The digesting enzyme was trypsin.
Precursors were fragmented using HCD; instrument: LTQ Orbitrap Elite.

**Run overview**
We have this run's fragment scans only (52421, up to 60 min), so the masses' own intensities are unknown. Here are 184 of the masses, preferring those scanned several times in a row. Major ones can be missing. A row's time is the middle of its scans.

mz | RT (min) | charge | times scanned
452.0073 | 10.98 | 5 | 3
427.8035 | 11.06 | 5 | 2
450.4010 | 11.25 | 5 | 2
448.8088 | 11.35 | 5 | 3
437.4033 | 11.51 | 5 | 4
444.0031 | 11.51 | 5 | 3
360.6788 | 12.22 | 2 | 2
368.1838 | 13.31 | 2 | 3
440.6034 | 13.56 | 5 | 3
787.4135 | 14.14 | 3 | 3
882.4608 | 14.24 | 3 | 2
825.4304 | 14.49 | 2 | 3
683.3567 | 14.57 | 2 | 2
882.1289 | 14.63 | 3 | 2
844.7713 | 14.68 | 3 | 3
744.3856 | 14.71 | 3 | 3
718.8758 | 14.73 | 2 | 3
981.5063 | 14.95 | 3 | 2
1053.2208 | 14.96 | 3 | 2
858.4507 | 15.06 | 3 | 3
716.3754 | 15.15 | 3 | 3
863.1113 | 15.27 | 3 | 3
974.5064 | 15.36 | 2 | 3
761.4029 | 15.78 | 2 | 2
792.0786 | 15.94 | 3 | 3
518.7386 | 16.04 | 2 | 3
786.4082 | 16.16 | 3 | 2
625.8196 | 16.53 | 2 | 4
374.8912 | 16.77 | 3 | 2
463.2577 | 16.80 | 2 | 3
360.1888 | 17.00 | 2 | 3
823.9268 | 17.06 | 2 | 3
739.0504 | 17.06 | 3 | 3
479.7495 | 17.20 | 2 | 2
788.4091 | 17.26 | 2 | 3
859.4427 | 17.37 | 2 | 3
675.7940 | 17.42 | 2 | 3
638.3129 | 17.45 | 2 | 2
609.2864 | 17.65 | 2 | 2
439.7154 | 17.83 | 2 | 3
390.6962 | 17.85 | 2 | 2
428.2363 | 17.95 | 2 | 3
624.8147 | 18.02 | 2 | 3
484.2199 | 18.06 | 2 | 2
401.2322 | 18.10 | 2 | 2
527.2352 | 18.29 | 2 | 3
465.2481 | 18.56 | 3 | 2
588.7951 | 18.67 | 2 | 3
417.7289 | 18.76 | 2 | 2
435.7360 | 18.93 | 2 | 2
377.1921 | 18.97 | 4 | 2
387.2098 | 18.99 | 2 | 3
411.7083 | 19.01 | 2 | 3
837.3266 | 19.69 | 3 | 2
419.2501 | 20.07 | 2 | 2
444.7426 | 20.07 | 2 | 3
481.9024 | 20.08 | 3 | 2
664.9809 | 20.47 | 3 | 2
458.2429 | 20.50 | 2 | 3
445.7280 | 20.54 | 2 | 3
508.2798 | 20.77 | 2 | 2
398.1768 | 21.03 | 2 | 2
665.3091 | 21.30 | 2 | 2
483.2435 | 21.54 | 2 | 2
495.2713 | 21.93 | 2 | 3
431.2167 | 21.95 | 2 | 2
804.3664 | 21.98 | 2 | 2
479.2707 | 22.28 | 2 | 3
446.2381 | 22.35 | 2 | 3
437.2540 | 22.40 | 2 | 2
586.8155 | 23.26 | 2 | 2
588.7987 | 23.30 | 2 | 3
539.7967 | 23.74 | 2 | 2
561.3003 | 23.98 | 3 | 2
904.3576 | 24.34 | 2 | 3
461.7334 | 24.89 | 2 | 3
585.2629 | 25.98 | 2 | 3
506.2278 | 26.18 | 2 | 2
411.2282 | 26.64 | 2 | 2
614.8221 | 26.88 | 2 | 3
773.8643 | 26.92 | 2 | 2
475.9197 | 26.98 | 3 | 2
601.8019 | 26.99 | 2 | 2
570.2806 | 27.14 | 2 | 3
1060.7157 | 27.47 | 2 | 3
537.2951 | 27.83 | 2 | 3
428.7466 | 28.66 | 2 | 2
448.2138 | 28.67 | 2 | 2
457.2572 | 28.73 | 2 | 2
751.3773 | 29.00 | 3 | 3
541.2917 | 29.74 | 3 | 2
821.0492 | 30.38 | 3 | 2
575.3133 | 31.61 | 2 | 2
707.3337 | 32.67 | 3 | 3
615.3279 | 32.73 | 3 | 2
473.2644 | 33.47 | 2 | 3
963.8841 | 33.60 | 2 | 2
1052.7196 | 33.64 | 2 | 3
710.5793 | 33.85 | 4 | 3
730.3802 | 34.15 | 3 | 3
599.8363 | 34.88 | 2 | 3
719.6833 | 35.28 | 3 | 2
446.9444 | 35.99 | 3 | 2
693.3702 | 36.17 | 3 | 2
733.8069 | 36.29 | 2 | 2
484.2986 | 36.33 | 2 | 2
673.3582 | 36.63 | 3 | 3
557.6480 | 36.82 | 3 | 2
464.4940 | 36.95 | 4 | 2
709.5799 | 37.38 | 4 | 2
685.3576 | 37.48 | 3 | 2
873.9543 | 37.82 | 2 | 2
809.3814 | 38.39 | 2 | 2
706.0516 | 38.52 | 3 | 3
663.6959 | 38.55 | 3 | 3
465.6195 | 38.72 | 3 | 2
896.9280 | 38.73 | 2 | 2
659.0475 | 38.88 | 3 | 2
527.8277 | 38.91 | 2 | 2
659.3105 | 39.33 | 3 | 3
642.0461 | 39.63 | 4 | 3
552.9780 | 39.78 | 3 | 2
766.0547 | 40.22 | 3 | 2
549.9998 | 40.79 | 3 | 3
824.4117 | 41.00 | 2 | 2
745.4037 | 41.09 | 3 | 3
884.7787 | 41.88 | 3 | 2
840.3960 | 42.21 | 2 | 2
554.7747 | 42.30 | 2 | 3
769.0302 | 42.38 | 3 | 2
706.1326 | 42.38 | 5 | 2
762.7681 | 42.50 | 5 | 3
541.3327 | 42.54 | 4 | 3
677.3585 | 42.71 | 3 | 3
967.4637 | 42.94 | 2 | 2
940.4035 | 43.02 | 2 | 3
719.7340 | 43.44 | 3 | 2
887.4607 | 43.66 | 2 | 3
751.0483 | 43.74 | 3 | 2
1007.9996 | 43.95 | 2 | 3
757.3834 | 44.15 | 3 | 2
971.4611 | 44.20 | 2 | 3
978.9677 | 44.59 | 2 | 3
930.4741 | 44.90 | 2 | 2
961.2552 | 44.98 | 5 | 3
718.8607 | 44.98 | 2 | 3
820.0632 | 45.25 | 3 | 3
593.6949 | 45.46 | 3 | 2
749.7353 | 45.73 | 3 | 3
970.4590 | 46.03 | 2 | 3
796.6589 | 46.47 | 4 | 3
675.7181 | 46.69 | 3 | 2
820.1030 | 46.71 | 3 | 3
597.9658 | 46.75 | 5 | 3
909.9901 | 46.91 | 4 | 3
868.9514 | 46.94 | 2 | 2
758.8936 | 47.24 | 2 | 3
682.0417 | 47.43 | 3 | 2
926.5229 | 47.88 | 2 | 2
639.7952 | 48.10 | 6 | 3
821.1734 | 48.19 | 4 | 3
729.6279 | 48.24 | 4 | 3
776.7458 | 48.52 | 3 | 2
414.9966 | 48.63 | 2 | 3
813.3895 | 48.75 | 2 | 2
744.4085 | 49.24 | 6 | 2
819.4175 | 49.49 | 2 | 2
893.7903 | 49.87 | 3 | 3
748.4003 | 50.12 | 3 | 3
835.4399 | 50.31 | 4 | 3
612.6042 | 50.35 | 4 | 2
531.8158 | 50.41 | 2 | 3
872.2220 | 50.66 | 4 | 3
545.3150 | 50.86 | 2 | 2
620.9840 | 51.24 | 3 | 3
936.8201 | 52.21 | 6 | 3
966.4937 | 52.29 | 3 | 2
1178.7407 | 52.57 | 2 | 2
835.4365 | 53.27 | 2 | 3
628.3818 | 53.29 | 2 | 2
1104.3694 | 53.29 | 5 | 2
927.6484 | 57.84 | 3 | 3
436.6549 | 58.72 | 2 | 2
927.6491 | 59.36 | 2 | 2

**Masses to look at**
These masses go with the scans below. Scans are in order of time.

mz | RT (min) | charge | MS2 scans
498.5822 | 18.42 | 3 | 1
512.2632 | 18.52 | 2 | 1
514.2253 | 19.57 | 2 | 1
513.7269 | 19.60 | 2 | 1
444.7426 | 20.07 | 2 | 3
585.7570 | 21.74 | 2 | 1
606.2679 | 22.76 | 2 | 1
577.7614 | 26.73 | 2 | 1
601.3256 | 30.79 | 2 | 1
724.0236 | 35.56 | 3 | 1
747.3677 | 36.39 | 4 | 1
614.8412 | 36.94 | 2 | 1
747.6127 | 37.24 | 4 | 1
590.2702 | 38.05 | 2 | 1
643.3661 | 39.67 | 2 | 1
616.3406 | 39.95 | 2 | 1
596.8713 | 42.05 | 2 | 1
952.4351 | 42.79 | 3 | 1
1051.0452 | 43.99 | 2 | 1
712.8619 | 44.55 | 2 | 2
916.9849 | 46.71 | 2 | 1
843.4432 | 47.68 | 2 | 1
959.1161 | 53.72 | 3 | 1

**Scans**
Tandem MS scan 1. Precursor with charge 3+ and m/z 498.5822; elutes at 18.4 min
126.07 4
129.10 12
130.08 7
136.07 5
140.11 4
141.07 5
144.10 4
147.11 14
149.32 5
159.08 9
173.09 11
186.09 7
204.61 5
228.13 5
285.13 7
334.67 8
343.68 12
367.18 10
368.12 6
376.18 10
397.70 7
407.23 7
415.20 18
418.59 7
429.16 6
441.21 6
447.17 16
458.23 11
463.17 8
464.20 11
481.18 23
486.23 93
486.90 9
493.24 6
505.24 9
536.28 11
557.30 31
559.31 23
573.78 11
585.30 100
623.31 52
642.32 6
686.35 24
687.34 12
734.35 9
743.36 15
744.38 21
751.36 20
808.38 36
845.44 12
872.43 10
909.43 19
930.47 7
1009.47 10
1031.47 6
Ions assigned:
147.11 y1+
407.23 y3+
536.28 y4+
623.31 y5+
751.36 y6+
376.18 y6++
808.38 y7+
909.43 y8+
415.20 b3+
486.23 b4+
585.30 b5+
686.35 b6+
343.68 b6++
743.36 b7+
129.10 y1-H2O+
130.08 y1-NH3+
559.31 y5-CH4SO+
734.35 y6-NH3+
367.18 y6-H2O++
845.44 y8-CH4SO+
334.67 b6-H2O++
458.23 a4+
557.30 a5+
141.07 internal TG-H2O
159.08 internal TG
186.09 internal GQ
Best candidate: REEAVTGQSEM(+15.99)LK
Reliability: very likely

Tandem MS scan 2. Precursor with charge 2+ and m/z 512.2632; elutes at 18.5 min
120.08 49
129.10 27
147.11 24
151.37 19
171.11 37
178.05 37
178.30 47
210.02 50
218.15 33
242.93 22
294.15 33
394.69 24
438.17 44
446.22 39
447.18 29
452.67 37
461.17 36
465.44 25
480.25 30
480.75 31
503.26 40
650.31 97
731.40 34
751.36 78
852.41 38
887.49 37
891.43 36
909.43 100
Ions assigned:
147.11 y1+
218.15 y2+
650.31 y6+
751.36 y7+
852.41 y8+
909.43 y9+
171.11 b2+
129.10 y1-H2O+
891.43 y9-H2O+
446.22 y9-H2O++
Best candidate: LGTTGEM(+15.99)VAK picked at isotope +1
Reliability: near certain

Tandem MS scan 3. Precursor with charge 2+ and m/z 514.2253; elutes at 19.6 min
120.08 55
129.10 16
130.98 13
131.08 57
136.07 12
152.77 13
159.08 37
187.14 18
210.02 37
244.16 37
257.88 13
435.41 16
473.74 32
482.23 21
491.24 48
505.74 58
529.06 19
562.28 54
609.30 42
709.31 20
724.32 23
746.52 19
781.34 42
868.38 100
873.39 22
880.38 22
Ions assigned:
781.34 y6+
868.38 y7+
159.08 b2+
131.08 a2+
Best candidate: GTSC(+57.02)GKTC(+57.02)R picked at isotope +1
Reliability: toss-up

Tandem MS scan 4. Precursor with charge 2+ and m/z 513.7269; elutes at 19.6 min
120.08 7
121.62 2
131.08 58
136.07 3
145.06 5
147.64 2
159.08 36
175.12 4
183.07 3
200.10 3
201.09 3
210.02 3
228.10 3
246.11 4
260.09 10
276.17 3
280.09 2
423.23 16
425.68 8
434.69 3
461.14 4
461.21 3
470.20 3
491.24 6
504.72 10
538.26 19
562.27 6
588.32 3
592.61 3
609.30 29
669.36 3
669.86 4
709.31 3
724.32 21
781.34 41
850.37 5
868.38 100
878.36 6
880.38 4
Ions assigned: none
Best candidate: not identified

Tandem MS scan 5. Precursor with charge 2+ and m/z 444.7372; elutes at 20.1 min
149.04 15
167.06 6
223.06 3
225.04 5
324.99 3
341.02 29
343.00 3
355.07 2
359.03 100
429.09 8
Ions assigned: none
Best candidate: LVDTPDTK
Reliability: toss-up

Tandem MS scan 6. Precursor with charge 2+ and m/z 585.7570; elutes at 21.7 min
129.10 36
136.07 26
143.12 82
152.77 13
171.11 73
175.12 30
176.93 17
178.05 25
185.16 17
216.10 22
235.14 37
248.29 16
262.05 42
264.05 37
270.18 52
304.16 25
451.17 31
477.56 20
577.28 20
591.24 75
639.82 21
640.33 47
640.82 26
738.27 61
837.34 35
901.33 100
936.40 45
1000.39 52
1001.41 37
Ions assigned:
175.12 y1+
304.16 y2+
591.24 y5+
738.27 y6+
901.33 y7+
451.17 y7++
1000.39 y8+
171.11 b2+
270.18 b3+
936.40 y8-CH4SO+
143.12 a2+
136.07 immonium Y
Best candidate: AVVYM(+15.99)GDDER
Reliability: near certain

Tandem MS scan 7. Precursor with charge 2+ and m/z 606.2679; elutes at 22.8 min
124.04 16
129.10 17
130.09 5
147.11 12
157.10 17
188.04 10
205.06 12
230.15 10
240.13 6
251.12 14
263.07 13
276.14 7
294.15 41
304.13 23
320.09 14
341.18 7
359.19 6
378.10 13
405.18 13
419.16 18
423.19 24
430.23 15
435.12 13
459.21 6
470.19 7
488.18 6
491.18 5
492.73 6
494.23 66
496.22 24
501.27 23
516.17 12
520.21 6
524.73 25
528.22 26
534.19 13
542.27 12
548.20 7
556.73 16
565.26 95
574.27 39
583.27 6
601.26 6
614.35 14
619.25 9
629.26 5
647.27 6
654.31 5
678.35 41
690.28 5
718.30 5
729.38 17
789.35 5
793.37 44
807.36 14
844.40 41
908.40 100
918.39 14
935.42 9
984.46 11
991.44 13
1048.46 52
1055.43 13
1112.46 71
Ions assigned:
147.11 y1+
294.15 y2+
423.19 y3+
494.23 y4+
565.26 y5+
678.35 y6+
793.37 y7+
908.40 y8+
1055.43 y9+
528.22 y9++
1112.46 y10+
556.73 y10++
157.10 b2+
304.13 b3+
419.16 b4+
534.19 b5+
647.27 b6+
718.30 b7+
789.35 b8+
918.39 b9+
130.09 y1-NH3+
230.15 y2-CH4SO+
359.19 y3-CH4SO+
405.18 y3-H2O+
430.23 y4-CH4SO+
501.27 y5-CH4SO+
614.35 y6-CH4SO+
729.38 y7-CH4SO+
844.40 y8-CH4SO+
991.44 y9-CH4SO+
496.22 y9-CH4SO++
1048.46 y10-CH4SO+
524.73 y10-CH4SO++
240.13 b3-CH4SO+
470.19 b5-CH4SO+
583.27 b6-CH4SO+
629.26 b6-H2O+
654.31 b7-CH4SO+
129.10 a2+
276.14 a3+
574.27 p-CH4SO++
205.06 internal GM(+15.99)
263.07 internal M(+15.99)D
320.09 internal GM(+15.99)D
378.10 internal M(+15.99)DD
435.12 internal GM(+15.99)DD
491.18 internal M(+15.99)DDL
Best candidate: VGM(+15.99)DDLAAEM(+15.99)K
Reliability: near certain

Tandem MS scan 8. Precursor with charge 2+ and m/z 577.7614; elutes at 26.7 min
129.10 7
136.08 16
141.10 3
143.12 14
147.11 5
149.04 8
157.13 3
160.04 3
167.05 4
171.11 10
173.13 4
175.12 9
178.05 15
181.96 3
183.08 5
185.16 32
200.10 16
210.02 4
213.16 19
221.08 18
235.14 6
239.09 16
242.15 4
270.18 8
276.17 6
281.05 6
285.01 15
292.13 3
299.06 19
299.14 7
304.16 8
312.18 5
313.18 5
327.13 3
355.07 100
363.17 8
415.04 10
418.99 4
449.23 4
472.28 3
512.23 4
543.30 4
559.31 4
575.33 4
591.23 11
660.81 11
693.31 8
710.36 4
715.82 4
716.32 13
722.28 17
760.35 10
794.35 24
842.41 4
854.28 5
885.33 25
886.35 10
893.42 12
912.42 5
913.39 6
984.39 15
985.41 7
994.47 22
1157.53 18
Relative to scan 6, this peptide measures about 15.99 Da lighter. Shared peaks include scan 6's b2+, b3+, y1+, y2+ and y5+. Moved by the same mass: that scan's y6+ to 722.28, y7+ to 885.33, y8+ to 984.39.
Ions assigned:
175.12 y1+
304.16 y2+
591.23 y5+
722.28 y6+
885.33 y7+
984.39 y8+
171.11 b2+
270.18 b3+
143.12 a2+
136.08 immonium Y
Best candidate: AVVYMGDDER
Reliability: near certain

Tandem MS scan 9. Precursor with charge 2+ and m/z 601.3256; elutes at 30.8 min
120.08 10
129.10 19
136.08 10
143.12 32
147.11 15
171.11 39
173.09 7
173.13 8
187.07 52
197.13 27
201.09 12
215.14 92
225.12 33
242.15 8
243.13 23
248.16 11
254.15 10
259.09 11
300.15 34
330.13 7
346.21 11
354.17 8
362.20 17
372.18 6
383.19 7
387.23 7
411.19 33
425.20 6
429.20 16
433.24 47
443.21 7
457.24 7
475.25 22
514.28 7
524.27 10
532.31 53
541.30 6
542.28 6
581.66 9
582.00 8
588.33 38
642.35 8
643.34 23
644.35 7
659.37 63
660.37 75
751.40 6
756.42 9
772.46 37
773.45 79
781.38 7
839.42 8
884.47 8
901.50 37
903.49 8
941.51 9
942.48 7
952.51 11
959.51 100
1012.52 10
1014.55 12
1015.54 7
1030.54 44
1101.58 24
Ions assigned:
147.11 y1+
248.16 y2+
362.20 y3+
433.24 y4+
532.31 y5+
660.37 y6+
773.45 y7+
387.23 y7++
959.51 y9+
243.13 b2+
300.15 b3+
429.20 b4+
542.28 b5+
129.10 y1-H2O+
642.35 y6-H2O+
643.34 y6-NH3+
756.42 y7-NH3+
884.47 y8-H2O+
941.51 y9-H2O+
942.48 y9-NH3+
225.12 b2-H2O+
411.19 b4-H2O+
524.27 b5-H2O+
751.40 b7-H2O+
215.14 a2+
143.12 internal LG-CO
171.11 internal LG
187.07 internal GE
242.15 internal LQ
Best candidate: ELGELQVANTK
Reliability: near certain

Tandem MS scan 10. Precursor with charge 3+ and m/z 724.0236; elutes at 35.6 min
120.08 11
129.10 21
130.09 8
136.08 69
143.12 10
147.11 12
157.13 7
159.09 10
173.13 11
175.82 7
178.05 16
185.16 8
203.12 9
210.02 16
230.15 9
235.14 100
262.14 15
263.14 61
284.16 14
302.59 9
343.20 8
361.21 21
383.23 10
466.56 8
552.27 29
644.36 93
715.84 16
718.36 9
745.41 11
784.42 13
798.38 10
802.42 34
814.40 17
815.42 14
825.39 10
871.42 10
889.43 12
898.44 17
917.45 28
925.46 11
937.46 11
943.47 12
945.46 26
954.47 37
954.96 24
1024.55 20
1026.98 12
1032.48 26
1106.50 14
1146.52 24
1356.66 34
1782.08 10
Ions assigned:
147.11 y1+
262.14 y2+
361.21 y3+
644.36 y6+
745.41 y7+
802.42 y8+
917.45 y9+
1032.48 y10+
1146.52 y11+
1356.66 y13+
954.47 y18++
263.14 b2+
814.40 b7+
1024.55 b9+
954.96 b18++
129.10 y1-H2O+
130.09 y1-NH3+
343.20 y3-H2O+
784.42 y8-H2O+
889.43 y17-NH3++
945.46 y18-H2O++
1026.98 y19-H2O++
235.14 a2+
718.36 p-NH3+++
284.16 internal PSV
383.23 internal PSVV
136.08 immonium Y
Best candidate: VYLEAHTPLNDDGTPSVVDK
Reliability: near certain

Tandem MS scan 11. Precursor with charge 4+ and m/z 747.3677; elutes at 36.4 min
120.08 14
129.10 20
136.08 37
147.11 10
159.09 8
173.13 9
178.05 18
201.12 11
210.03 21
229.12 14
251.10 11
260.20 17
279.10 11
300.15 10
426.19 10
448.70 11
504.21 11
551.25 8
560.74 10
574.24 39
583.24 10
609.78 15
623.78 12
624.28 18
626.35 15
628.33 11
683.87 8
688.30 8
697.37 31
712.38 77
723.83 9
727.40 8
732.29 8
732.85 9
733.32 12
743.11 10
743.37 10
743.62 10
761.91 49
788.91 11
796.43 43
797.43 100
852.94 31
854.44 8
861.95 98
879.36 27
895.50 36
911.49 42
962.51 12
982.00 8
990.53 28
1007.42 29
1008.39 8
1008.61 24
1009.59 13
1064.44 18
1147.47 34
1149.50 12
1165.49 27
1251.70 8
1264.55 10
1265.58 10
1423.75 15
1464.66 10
Ions assigned:
147.11 y1+
260.20 y2+
697.37 y6+
796.43 y7+
895.50 y8+
1251.70 y11+
626.35 y11++
683.87 y12++
1423.75 y13+
712.38 y13++
761.91 y14++
797.43 y15++
861.95 y16++
911.49 y17++
990.53 y19++
279.10 b2+
732.29 b7+
879.36 b8+
1007.42 b9+
504.21 b9++
1064.44 b10+
1165.49 b11+
583.24 b11++
1264.55 b12+
1464.66 b14+
129.10 y1-H2O+
788.91 y15-NH3++
852.94 y16-H2O++
982.00 y19-NH3++
1147.47 b11-H2O+
574.24 b11-H2O++
623.78 b12-H2O++
624.28 b12-NH3++
688.30 b13-H2O++
723.83 b14-H2O++
251.10 a2+
743.11 p-NH3++++
173.13 internal TV-CO
201.12 internal TV
229.12 internal VE
300.15 internal VEA
120.08 immonium F
136.08 immonium Y
Best candidate: YDSAHGTFQGTVEAVGDDKLVVNGHEIK
Reliability: near certain

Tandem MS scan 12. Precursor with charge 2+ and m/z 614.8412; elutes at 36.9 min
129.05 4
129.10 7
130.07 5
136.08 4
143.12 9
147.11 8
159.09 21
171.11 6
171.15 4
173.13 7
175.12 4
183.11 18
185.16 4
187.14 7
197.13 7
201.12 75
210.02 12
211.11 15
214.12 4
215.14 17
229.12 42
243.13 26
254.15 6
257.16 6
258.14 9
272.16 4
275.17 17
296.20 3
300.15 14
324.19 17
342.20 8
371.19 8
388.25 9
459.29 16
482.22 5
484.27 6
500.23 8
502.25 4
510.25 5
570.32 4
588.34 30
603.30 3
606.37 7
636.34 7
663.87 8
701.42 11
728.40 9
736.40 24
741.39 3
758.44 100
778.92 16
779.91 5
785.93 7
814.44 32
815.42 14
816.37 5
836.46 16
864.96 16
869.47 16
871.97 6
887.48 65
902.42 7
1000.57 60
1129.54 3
Ions assigned:
147.11 y1+
275.17 y2+
388.25 y3+
459.29 y4+
588.34 y5+
701.42 y6+
758.44 y7+
887.48 y8+
1000.57 y9+
229.12 b2+
342.20 b3+
129.10 y1-H2O+
257.16 y2-H2O+
570.32 y5-H2O+
869.47 y8-H2O+
211.11 b2-H2O+
324.19 b3-H2O+
510.25 b5-H2O+
201.12 a2+
143.12 internal GI-CO
171.11 internal GI
215.14 internal LE-CO
243.13 internal LE
300.15 internal LEG
371.19 internal GIEA
Best candidate: EVLEGIEAIQK
Reliability: near certain

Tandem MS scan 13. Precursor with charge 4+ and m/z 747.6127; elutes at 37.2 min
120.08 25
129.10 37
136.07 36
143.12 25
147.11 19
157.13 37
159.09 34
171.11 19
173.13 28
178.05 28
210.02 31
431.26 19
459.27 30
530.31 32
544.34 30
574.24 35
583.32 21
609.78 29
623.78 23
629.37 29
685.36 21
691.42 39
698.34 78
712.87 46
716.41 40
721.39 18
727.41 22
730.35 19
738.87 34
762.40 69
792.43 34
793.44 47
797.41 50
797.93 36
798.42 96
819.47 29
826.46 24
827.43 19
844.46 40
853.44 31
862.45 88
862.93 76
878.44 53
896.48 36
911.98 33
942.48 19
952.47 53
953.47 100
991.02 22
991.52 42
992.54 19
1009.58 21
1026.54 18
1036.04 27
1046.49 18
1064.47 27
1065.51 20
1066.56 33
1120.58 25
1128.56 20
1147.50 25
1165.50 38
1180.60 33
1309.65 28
Against scan 11, this peptide measures about 0.98 Da heavier. The peaks in common include scan 11's b11+ and y1+. Shifted by that mass, divided by the ion's charge: that scan's y6+ to 698.34, y7+ to 797.41, y8+ to 896.48, y13++ to 712.87, y14++ to 762.40.
Ions assigned:
147.11 y1+
583.32 y5+
698.34 y6+
797.41 y7+
896.48 y8+
1009.58 y9+
712.87 y13++
762.40 y14++
797.93 y15++
862.45 y16++
911.98 y17++
991.02 y19++
1128.56 y21++
1165.50 b11+
1046.49 b20++
129.10 y1-H2O+
992.54 y9-NH3+
853.44 y16-H2O++
1147.50 b11-H2O+
574.24 b11-H2O++
623.78 b12-H2O++
120.08 immonium F
136.07 immonium Y
991.52 y19++ isotope
Best candidate: YDSAHGTFQGTVEAVGDDKLVVN(+0.98)GHEIK
Reliability: very likely

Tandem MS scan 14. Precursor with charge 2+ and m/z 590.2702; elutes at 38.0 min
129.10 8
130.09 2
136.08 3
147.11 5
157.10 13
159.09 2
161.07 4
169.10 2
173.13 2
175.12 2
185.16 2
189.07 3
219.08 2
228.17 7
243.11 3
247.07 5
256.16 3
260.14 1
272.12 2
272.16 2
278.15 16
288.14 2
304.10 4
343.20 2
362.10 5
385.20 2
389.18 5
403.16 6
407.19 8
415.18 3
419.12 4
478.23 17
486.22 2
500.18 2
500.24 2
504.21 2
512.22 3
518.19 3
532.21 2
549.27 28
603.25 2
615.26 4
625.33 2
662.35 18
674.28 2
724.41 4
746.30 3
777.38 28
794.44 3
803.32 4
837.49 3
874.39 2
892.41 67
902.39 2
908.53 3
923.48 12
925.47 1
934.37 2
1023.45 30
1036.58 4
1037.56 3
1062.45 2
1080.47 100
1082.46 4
Against scan 7, the neutral mass is about 32.00 Da lighter. The peaks in common include scan 7's b2+ and y1+. Moved by the same mass, divided by the ion's charge: scan 7's y9+ to 1023.45, y9++ to 512.22, y10+ to 1080.47.
Ions assigned:
147.11 y1+
278.15 y2+
407.19 y3+
478.23 y4+
549.27 y5+
662.35 y6+
777.38 y7+
892.41 y8+
1023.45 y9+
512.22 y9++
1080.47 y10+
157.10 b2+
288.14 b3+
403.16 b4+
518.19 b5+
902.39 b9+
130.09 y1-NH3+
389.18 y3-H2O+
874.39 y8-H2O+
1062.45 y10-H2O+
500.18 b5-H2O+
129.10 a2+
260.14 a3+
161.07 internal GM-CO
189.07 internal GM
219.08 internal MD-CO
247.07 internal MD
256.16 internal LAA
272.12 internal AAE
304.10 internal GMD
362.10 internal MDD
415.18 internal DDLA
419.12 internal GMDD
Best candidate: VGMDDLAAEMK
Reliability: near certain

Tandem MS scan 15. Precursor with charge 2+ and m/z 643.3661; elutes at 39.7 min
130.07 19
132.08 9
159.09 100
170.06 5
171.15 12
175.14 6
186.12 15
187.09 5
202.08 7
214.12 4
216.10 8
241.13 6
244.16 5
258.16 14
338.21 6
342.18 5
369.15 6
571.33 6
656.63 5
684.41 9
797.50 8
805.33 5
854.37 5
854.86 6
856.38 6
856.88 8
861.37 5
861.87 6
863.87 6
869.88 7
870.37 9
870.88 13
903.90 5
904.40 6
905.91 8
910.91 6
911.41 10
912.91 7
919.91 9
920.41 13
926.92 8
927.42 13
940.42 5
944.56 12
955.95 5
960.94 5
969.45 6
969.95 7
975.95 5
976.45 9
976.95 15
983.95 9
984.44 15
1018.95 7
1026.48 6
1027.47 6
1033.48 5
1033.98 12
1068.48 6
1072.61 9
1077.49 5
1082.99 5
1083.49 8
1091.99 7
Ions assigned:
244.16 y2+
571.33 y6+
684.41 y7+
797.50 y8+
944.56 y9+
1072.61 y10+
214.12 b2+
342.18 b3+
186.12 a2+
Best candidate: NVQFLLAQGAPK
Reliability: very likely

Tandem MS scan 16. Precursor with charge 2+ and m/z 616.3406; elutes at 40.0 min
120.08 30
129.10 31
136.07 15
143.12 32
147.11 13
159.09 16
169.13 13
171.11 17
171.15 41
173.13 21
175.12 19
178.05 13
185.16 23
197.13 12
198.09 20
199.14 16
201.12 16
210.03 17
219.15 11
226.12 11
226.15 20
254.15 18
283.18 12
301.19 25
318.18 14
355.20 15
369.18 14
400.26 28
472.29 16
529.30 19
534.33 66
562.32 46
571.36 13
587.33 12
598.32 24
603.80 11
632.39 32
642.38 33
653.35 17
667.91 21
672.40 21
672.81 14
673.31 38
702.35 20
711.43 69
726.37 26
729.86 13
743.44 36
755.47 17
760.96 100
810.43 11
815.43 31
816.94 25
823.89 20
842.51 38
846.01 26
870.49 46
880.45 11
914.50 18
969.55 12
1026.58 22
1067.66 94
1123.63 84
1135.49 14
Ions assigned:
175.12 y1+
587.33 y5+
702.35 y6+
815.43 y7+
914.50 y8+
171.11 b2+
318.18 b3+
143.12 a2+
120.08 immonium F
Best candidate: AVFVLDGQNLR
Reliability: very likely

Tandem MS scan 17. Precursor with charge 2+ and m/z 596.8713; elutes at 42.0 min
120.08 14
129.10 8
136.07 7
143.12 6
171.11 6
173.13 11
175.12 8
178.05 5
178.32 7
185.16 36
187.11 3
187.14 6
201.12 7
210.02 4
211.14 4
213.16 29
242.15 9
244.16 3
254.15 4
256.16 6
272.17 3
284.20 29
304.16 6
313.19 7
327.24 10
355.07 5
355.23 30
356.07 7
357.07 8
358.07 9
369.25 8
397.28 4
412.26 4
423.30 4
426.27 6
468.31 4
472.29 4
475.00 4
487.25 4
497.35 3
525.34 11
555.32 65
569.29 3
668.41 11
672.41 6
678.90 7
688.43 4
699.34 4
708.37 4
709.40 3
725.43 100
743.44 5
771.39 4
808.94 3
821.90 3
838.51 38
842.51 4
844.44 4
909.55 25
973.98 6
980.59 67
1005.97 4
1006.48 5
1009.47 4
Ions assigned:
175.12 y1+
555.32 y5+
668.41 y6+
725.43 y7+
838.51 y8+
909.55 y9+
980.59 y10+
213.16 b2+
284.20 b3+
355.23 b4+
468.31 b5+
525.34 b6+
185.16 a2+
327.24 a4+
497.35 a6+
143.12 internal VA-CO
171.11 internal VA
211.14 internal LP
242.15 internal VAA
256.16 internal AAI
313.19 internal AAIG
Best candidate: LVAAIGLPSPVR
Reliability: near certain

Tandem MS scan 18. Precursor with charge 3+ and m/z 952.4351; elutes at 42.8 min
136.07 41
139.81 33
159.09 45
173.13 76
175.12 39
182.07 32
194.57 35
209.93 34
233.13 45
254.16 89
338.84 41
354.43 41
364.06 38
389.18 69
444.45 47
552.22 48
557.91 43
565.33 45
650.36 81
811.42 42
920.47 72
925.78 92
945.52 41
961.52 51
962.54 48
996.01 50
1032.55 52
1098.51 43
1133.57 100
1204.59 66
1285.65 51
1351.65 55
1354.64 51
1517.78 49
Ions assigned: none
Best candidate: no reliable match

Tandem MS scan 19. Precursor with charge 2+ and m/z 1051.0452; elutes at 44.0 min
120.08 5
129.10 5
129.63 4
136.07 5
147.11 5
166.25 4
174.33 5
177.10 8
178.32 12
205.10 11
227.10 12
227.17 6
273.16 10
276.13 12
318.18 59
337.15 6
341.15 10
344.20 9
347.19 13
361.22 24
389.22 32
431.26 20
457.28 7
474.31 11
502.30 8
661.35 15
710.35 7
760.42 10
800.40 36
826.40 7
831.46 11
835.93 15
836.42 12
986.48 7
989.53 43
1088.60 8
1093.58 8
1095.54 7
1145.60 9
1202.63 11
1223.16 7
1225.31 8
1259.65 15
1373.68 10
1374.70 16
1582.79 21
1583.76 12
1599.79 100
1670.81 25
Ions assigned:
147.11 y1+
347.19 y3+
661.35 y6+
760.42 y7+
831.46 y8+
989.53 y10+
1088.60 y11+
1145.60 y12+
1202.63 y13+
1259.65 y14+
1373.68 y15+
1599.79 y17+
800.40 y17++
1670.81 y18+
835.93 y18++
205.10 b2+
318.18 b3+
431.26 b4+
502.30 b5+
129.10 y1-H2O+
1582.79 y17-NH3+
1095.54 b12-NH3+
177.10 a2+
474.31 a5+
227.10 internal PE
227.17 internal II
341.15 internal PEN
120.08 immonium F
Best candidate: GFIIAPENGGGVGTAVNSIAEK
Reliability: near certain

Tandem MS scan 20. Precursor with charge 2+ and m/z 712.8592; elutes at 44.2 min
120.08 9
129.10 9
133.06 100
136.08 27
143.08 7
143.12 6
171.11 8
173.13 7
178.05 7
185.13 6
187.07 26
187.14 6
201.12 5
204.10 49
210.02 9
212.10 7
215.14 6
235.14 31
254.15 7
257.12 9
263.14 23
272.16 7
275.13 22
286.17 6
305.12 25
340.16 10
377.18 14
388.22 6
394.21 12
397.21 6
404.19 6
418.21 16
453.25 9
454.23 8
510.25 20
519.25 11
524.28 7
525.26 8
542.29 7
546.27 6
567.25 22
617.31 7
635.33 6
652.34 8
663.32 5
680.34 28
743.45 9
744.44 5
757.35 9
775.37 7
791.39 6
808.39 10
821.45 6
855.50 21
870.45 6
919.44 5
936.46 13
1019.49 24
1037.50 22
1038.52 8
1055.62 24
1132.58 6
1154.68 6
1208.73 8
Ions assigned:
808.39 y7+
1037.50 y10+
519.25 y10++
129.10 y1-H2O+
791.39 y7-NH3+
1019.49 y10-H2O+
510.25 y10-H2O++
546.27 y11-NH3++
120.08 immonium F
Best candidate: MALASAAPGSIFC(+57.02)K picked at isotope +1
Reliability: long shot
Next best: HGPLGSGGVVDAAMR picked at isotope +1 - long shot

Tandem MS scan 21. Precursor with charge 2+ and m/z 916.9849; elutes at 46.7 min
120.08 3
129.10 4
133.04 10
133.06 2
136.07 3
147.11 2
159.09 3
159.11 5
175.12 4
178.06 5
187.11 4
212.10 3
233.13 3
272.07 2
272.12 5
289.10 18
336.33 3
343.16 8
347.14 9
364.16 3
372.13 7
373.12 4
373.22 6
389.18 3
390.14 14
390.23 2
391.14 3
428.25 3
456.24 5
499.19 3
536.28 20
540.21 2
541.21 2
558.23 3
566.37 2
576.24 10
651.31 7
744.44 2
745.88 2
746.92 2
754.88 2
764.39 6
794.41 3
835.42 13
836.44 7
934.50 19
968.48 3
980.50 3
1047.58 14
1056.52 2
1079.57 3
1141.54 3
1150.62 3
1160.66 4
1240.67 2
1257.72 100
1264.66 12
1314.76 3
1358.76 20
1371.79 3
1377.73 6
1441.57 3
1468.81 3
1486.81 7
Ions assigned:
175.12 y1+
373.22 y3+
536.28 y4+
651.31 y5+
764.39 y6+
835.42 y7+
934.50 y8+
1047.58 y9+
1160.66 y10+
1257.72 y11+
1358.76 y12+
1486.81 y13+
187.11 b2+
347.14 b3+
576.24 b5+
1468.81 y13-H2O+
558.23 b5-H2O+
159.11 a2+
289.10 internal C(+57.02)Q
372.13 internal C(+57.02)QT-H2O
390.14 internal C(+57.02)QT
133.04 immonium C(cam)
136.07 immonium Y
Best candidate: SVC(+57.02)QTPIIVALDYPTR
Reliability: very likely

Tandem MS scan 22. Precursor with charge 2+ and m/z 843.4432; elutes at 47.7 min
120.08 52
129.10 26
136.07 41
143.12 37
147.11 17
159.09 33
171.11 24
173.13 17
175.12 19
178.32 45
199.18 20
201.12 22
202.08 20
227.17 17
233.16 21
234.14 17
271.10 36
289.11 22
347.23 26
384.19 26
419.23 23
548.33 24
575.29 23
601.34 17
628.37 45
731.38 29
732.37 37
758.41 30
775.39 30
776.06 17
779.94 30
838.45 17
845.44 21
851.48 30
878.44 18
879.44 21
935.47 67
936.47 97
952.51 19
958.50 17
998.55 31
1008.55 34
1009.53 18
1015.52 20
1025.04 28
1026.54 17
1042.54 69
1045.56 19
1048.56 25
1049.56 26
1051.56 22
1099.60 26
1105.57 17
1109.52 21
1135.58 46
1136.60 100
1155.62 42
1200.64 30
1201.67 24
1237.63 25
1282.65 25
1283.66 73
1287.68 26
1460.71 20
Ions assigned:
147.11 y1+
234.14 y2+
347.23 y3+
851.48 y7+
998.55 y8+
1099.60 y9+
1200.64 y10+
1287.68 y11+
171.11 b2+
129.10 y1-H2O+
143.12 a2+
120.08 immonium F
136.07 immonium Y
Best candidate: GINNSTTFYELVLSK
Reliability: very likely
Probable second peptide in the scan: SNSLFSLGFGVGTQNR (2+, m/z 842.42): y1+ 175.12, b2+ 202.08, b3+ 289.11, y5+ 575.29, y7+ 731.38, y8+ 878.44, y9+ 935.47, y11+ 1135.58, y12+ 1282.65

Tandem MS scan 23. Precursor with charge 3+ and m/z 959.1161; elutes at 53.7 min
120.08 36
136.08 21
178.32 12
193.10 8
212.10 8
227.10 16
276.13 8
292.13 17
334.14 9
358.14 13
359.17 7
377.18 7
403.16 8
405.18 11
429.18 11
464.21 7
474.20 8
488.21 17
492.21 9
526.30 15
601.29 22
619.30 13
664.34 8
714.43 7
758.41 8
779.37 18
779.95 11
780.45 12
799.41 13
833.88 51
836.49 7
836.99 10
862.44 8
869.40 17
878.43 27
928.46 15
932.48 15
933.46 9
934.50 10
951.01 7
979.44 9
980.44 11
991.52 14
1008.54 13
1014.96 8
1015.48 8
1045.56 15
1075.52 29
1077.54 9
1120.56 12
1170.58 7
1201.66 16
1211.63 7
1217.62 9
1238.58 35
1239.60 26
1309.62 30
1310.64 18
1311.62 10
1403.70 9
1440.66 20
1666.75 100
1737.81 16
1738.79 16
Ions assigned:
526.30 y4+
799.41 y6+
928.46 y7+
1075.52 y8+
1238.58 y9+
1309.62 y10+
1440.66 y11+
1666.75 y13+
833.88 y13++
1737.81 y14+
869.40 y14++
979.44 y16++
1014.96 y17++
276.13 b3+
405.18 b4+
619.30 b6+
488.21 b5-H2O+
601.29 b6-H2O+
377.18 a4+
227.10 internal PE
292.13 internal AGY
334.14 internal GFE
358.14 internal PEM
403.16 internal EC(+57.02)L
429.18 internal APEM
120.08 immonium F
136.08 immonium Y
Best candidate: AGFETLVEAGYAPEMAYFEC(+57.02)LHELK
Reliability: near certain

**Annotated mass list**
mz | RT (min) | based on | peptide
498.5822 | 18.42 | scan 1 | REEAVTGQSEM(+15.99)LK
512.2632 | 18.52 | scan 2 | LGTTGEM(+15.99)VAK picked at isotope +1
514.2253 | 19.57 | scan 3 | GTSC(+57.02)GKTC(+57.02)R picked at isotope +1 (only a guess)
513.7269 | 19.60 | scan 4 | unlabelled
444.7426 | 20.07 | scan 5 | LVDTPDTK (uncertain)
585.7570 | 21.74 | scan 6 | AVVYM(+15.99)GDDER
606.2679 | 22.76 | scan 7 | VGM(+15.99)DDLAAEM(+15.99)K
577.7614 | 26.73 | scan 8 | AVVYMGDDER
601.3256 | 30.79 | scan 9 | ELGELQVANTK
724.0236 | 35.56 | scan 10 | VYLEAHTPLNDDGTPSVVDK
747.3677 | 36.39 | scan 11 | YDSAHGTFQGTVEAVGDDKLVVNGHEIK
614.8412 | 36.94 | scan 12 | EVLEGIEAIQK
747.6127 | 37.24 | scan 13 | YDSAHGTFQGTVEAVGDDKLVVN(+0.98)GHEIK
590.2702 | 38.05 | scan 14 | VGMDDLAAEMK
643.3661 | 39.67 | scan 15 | NVQFLLAQGAPK
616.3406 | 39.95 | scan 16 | AVFVLDGQNLR
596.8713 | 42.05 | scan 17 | LVAAIGLPSPVR
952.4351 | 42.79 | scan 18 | unlabelled
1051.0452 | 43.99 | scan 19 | GFIIAPENGGGVGTAVNSIAEK
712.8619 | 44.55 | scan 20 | MALASAAPGSIFC(+57.02)K picked at isotope +1 (only a guess)
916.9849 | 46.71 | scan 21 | SVC(+57.02)QTPIIVALDYPTR
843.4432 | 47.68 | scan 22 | GINNSTTFYELVLSK
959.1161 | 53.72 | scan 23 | AGFETLVEAGYAPEMAYFEC(+57.02)LHELK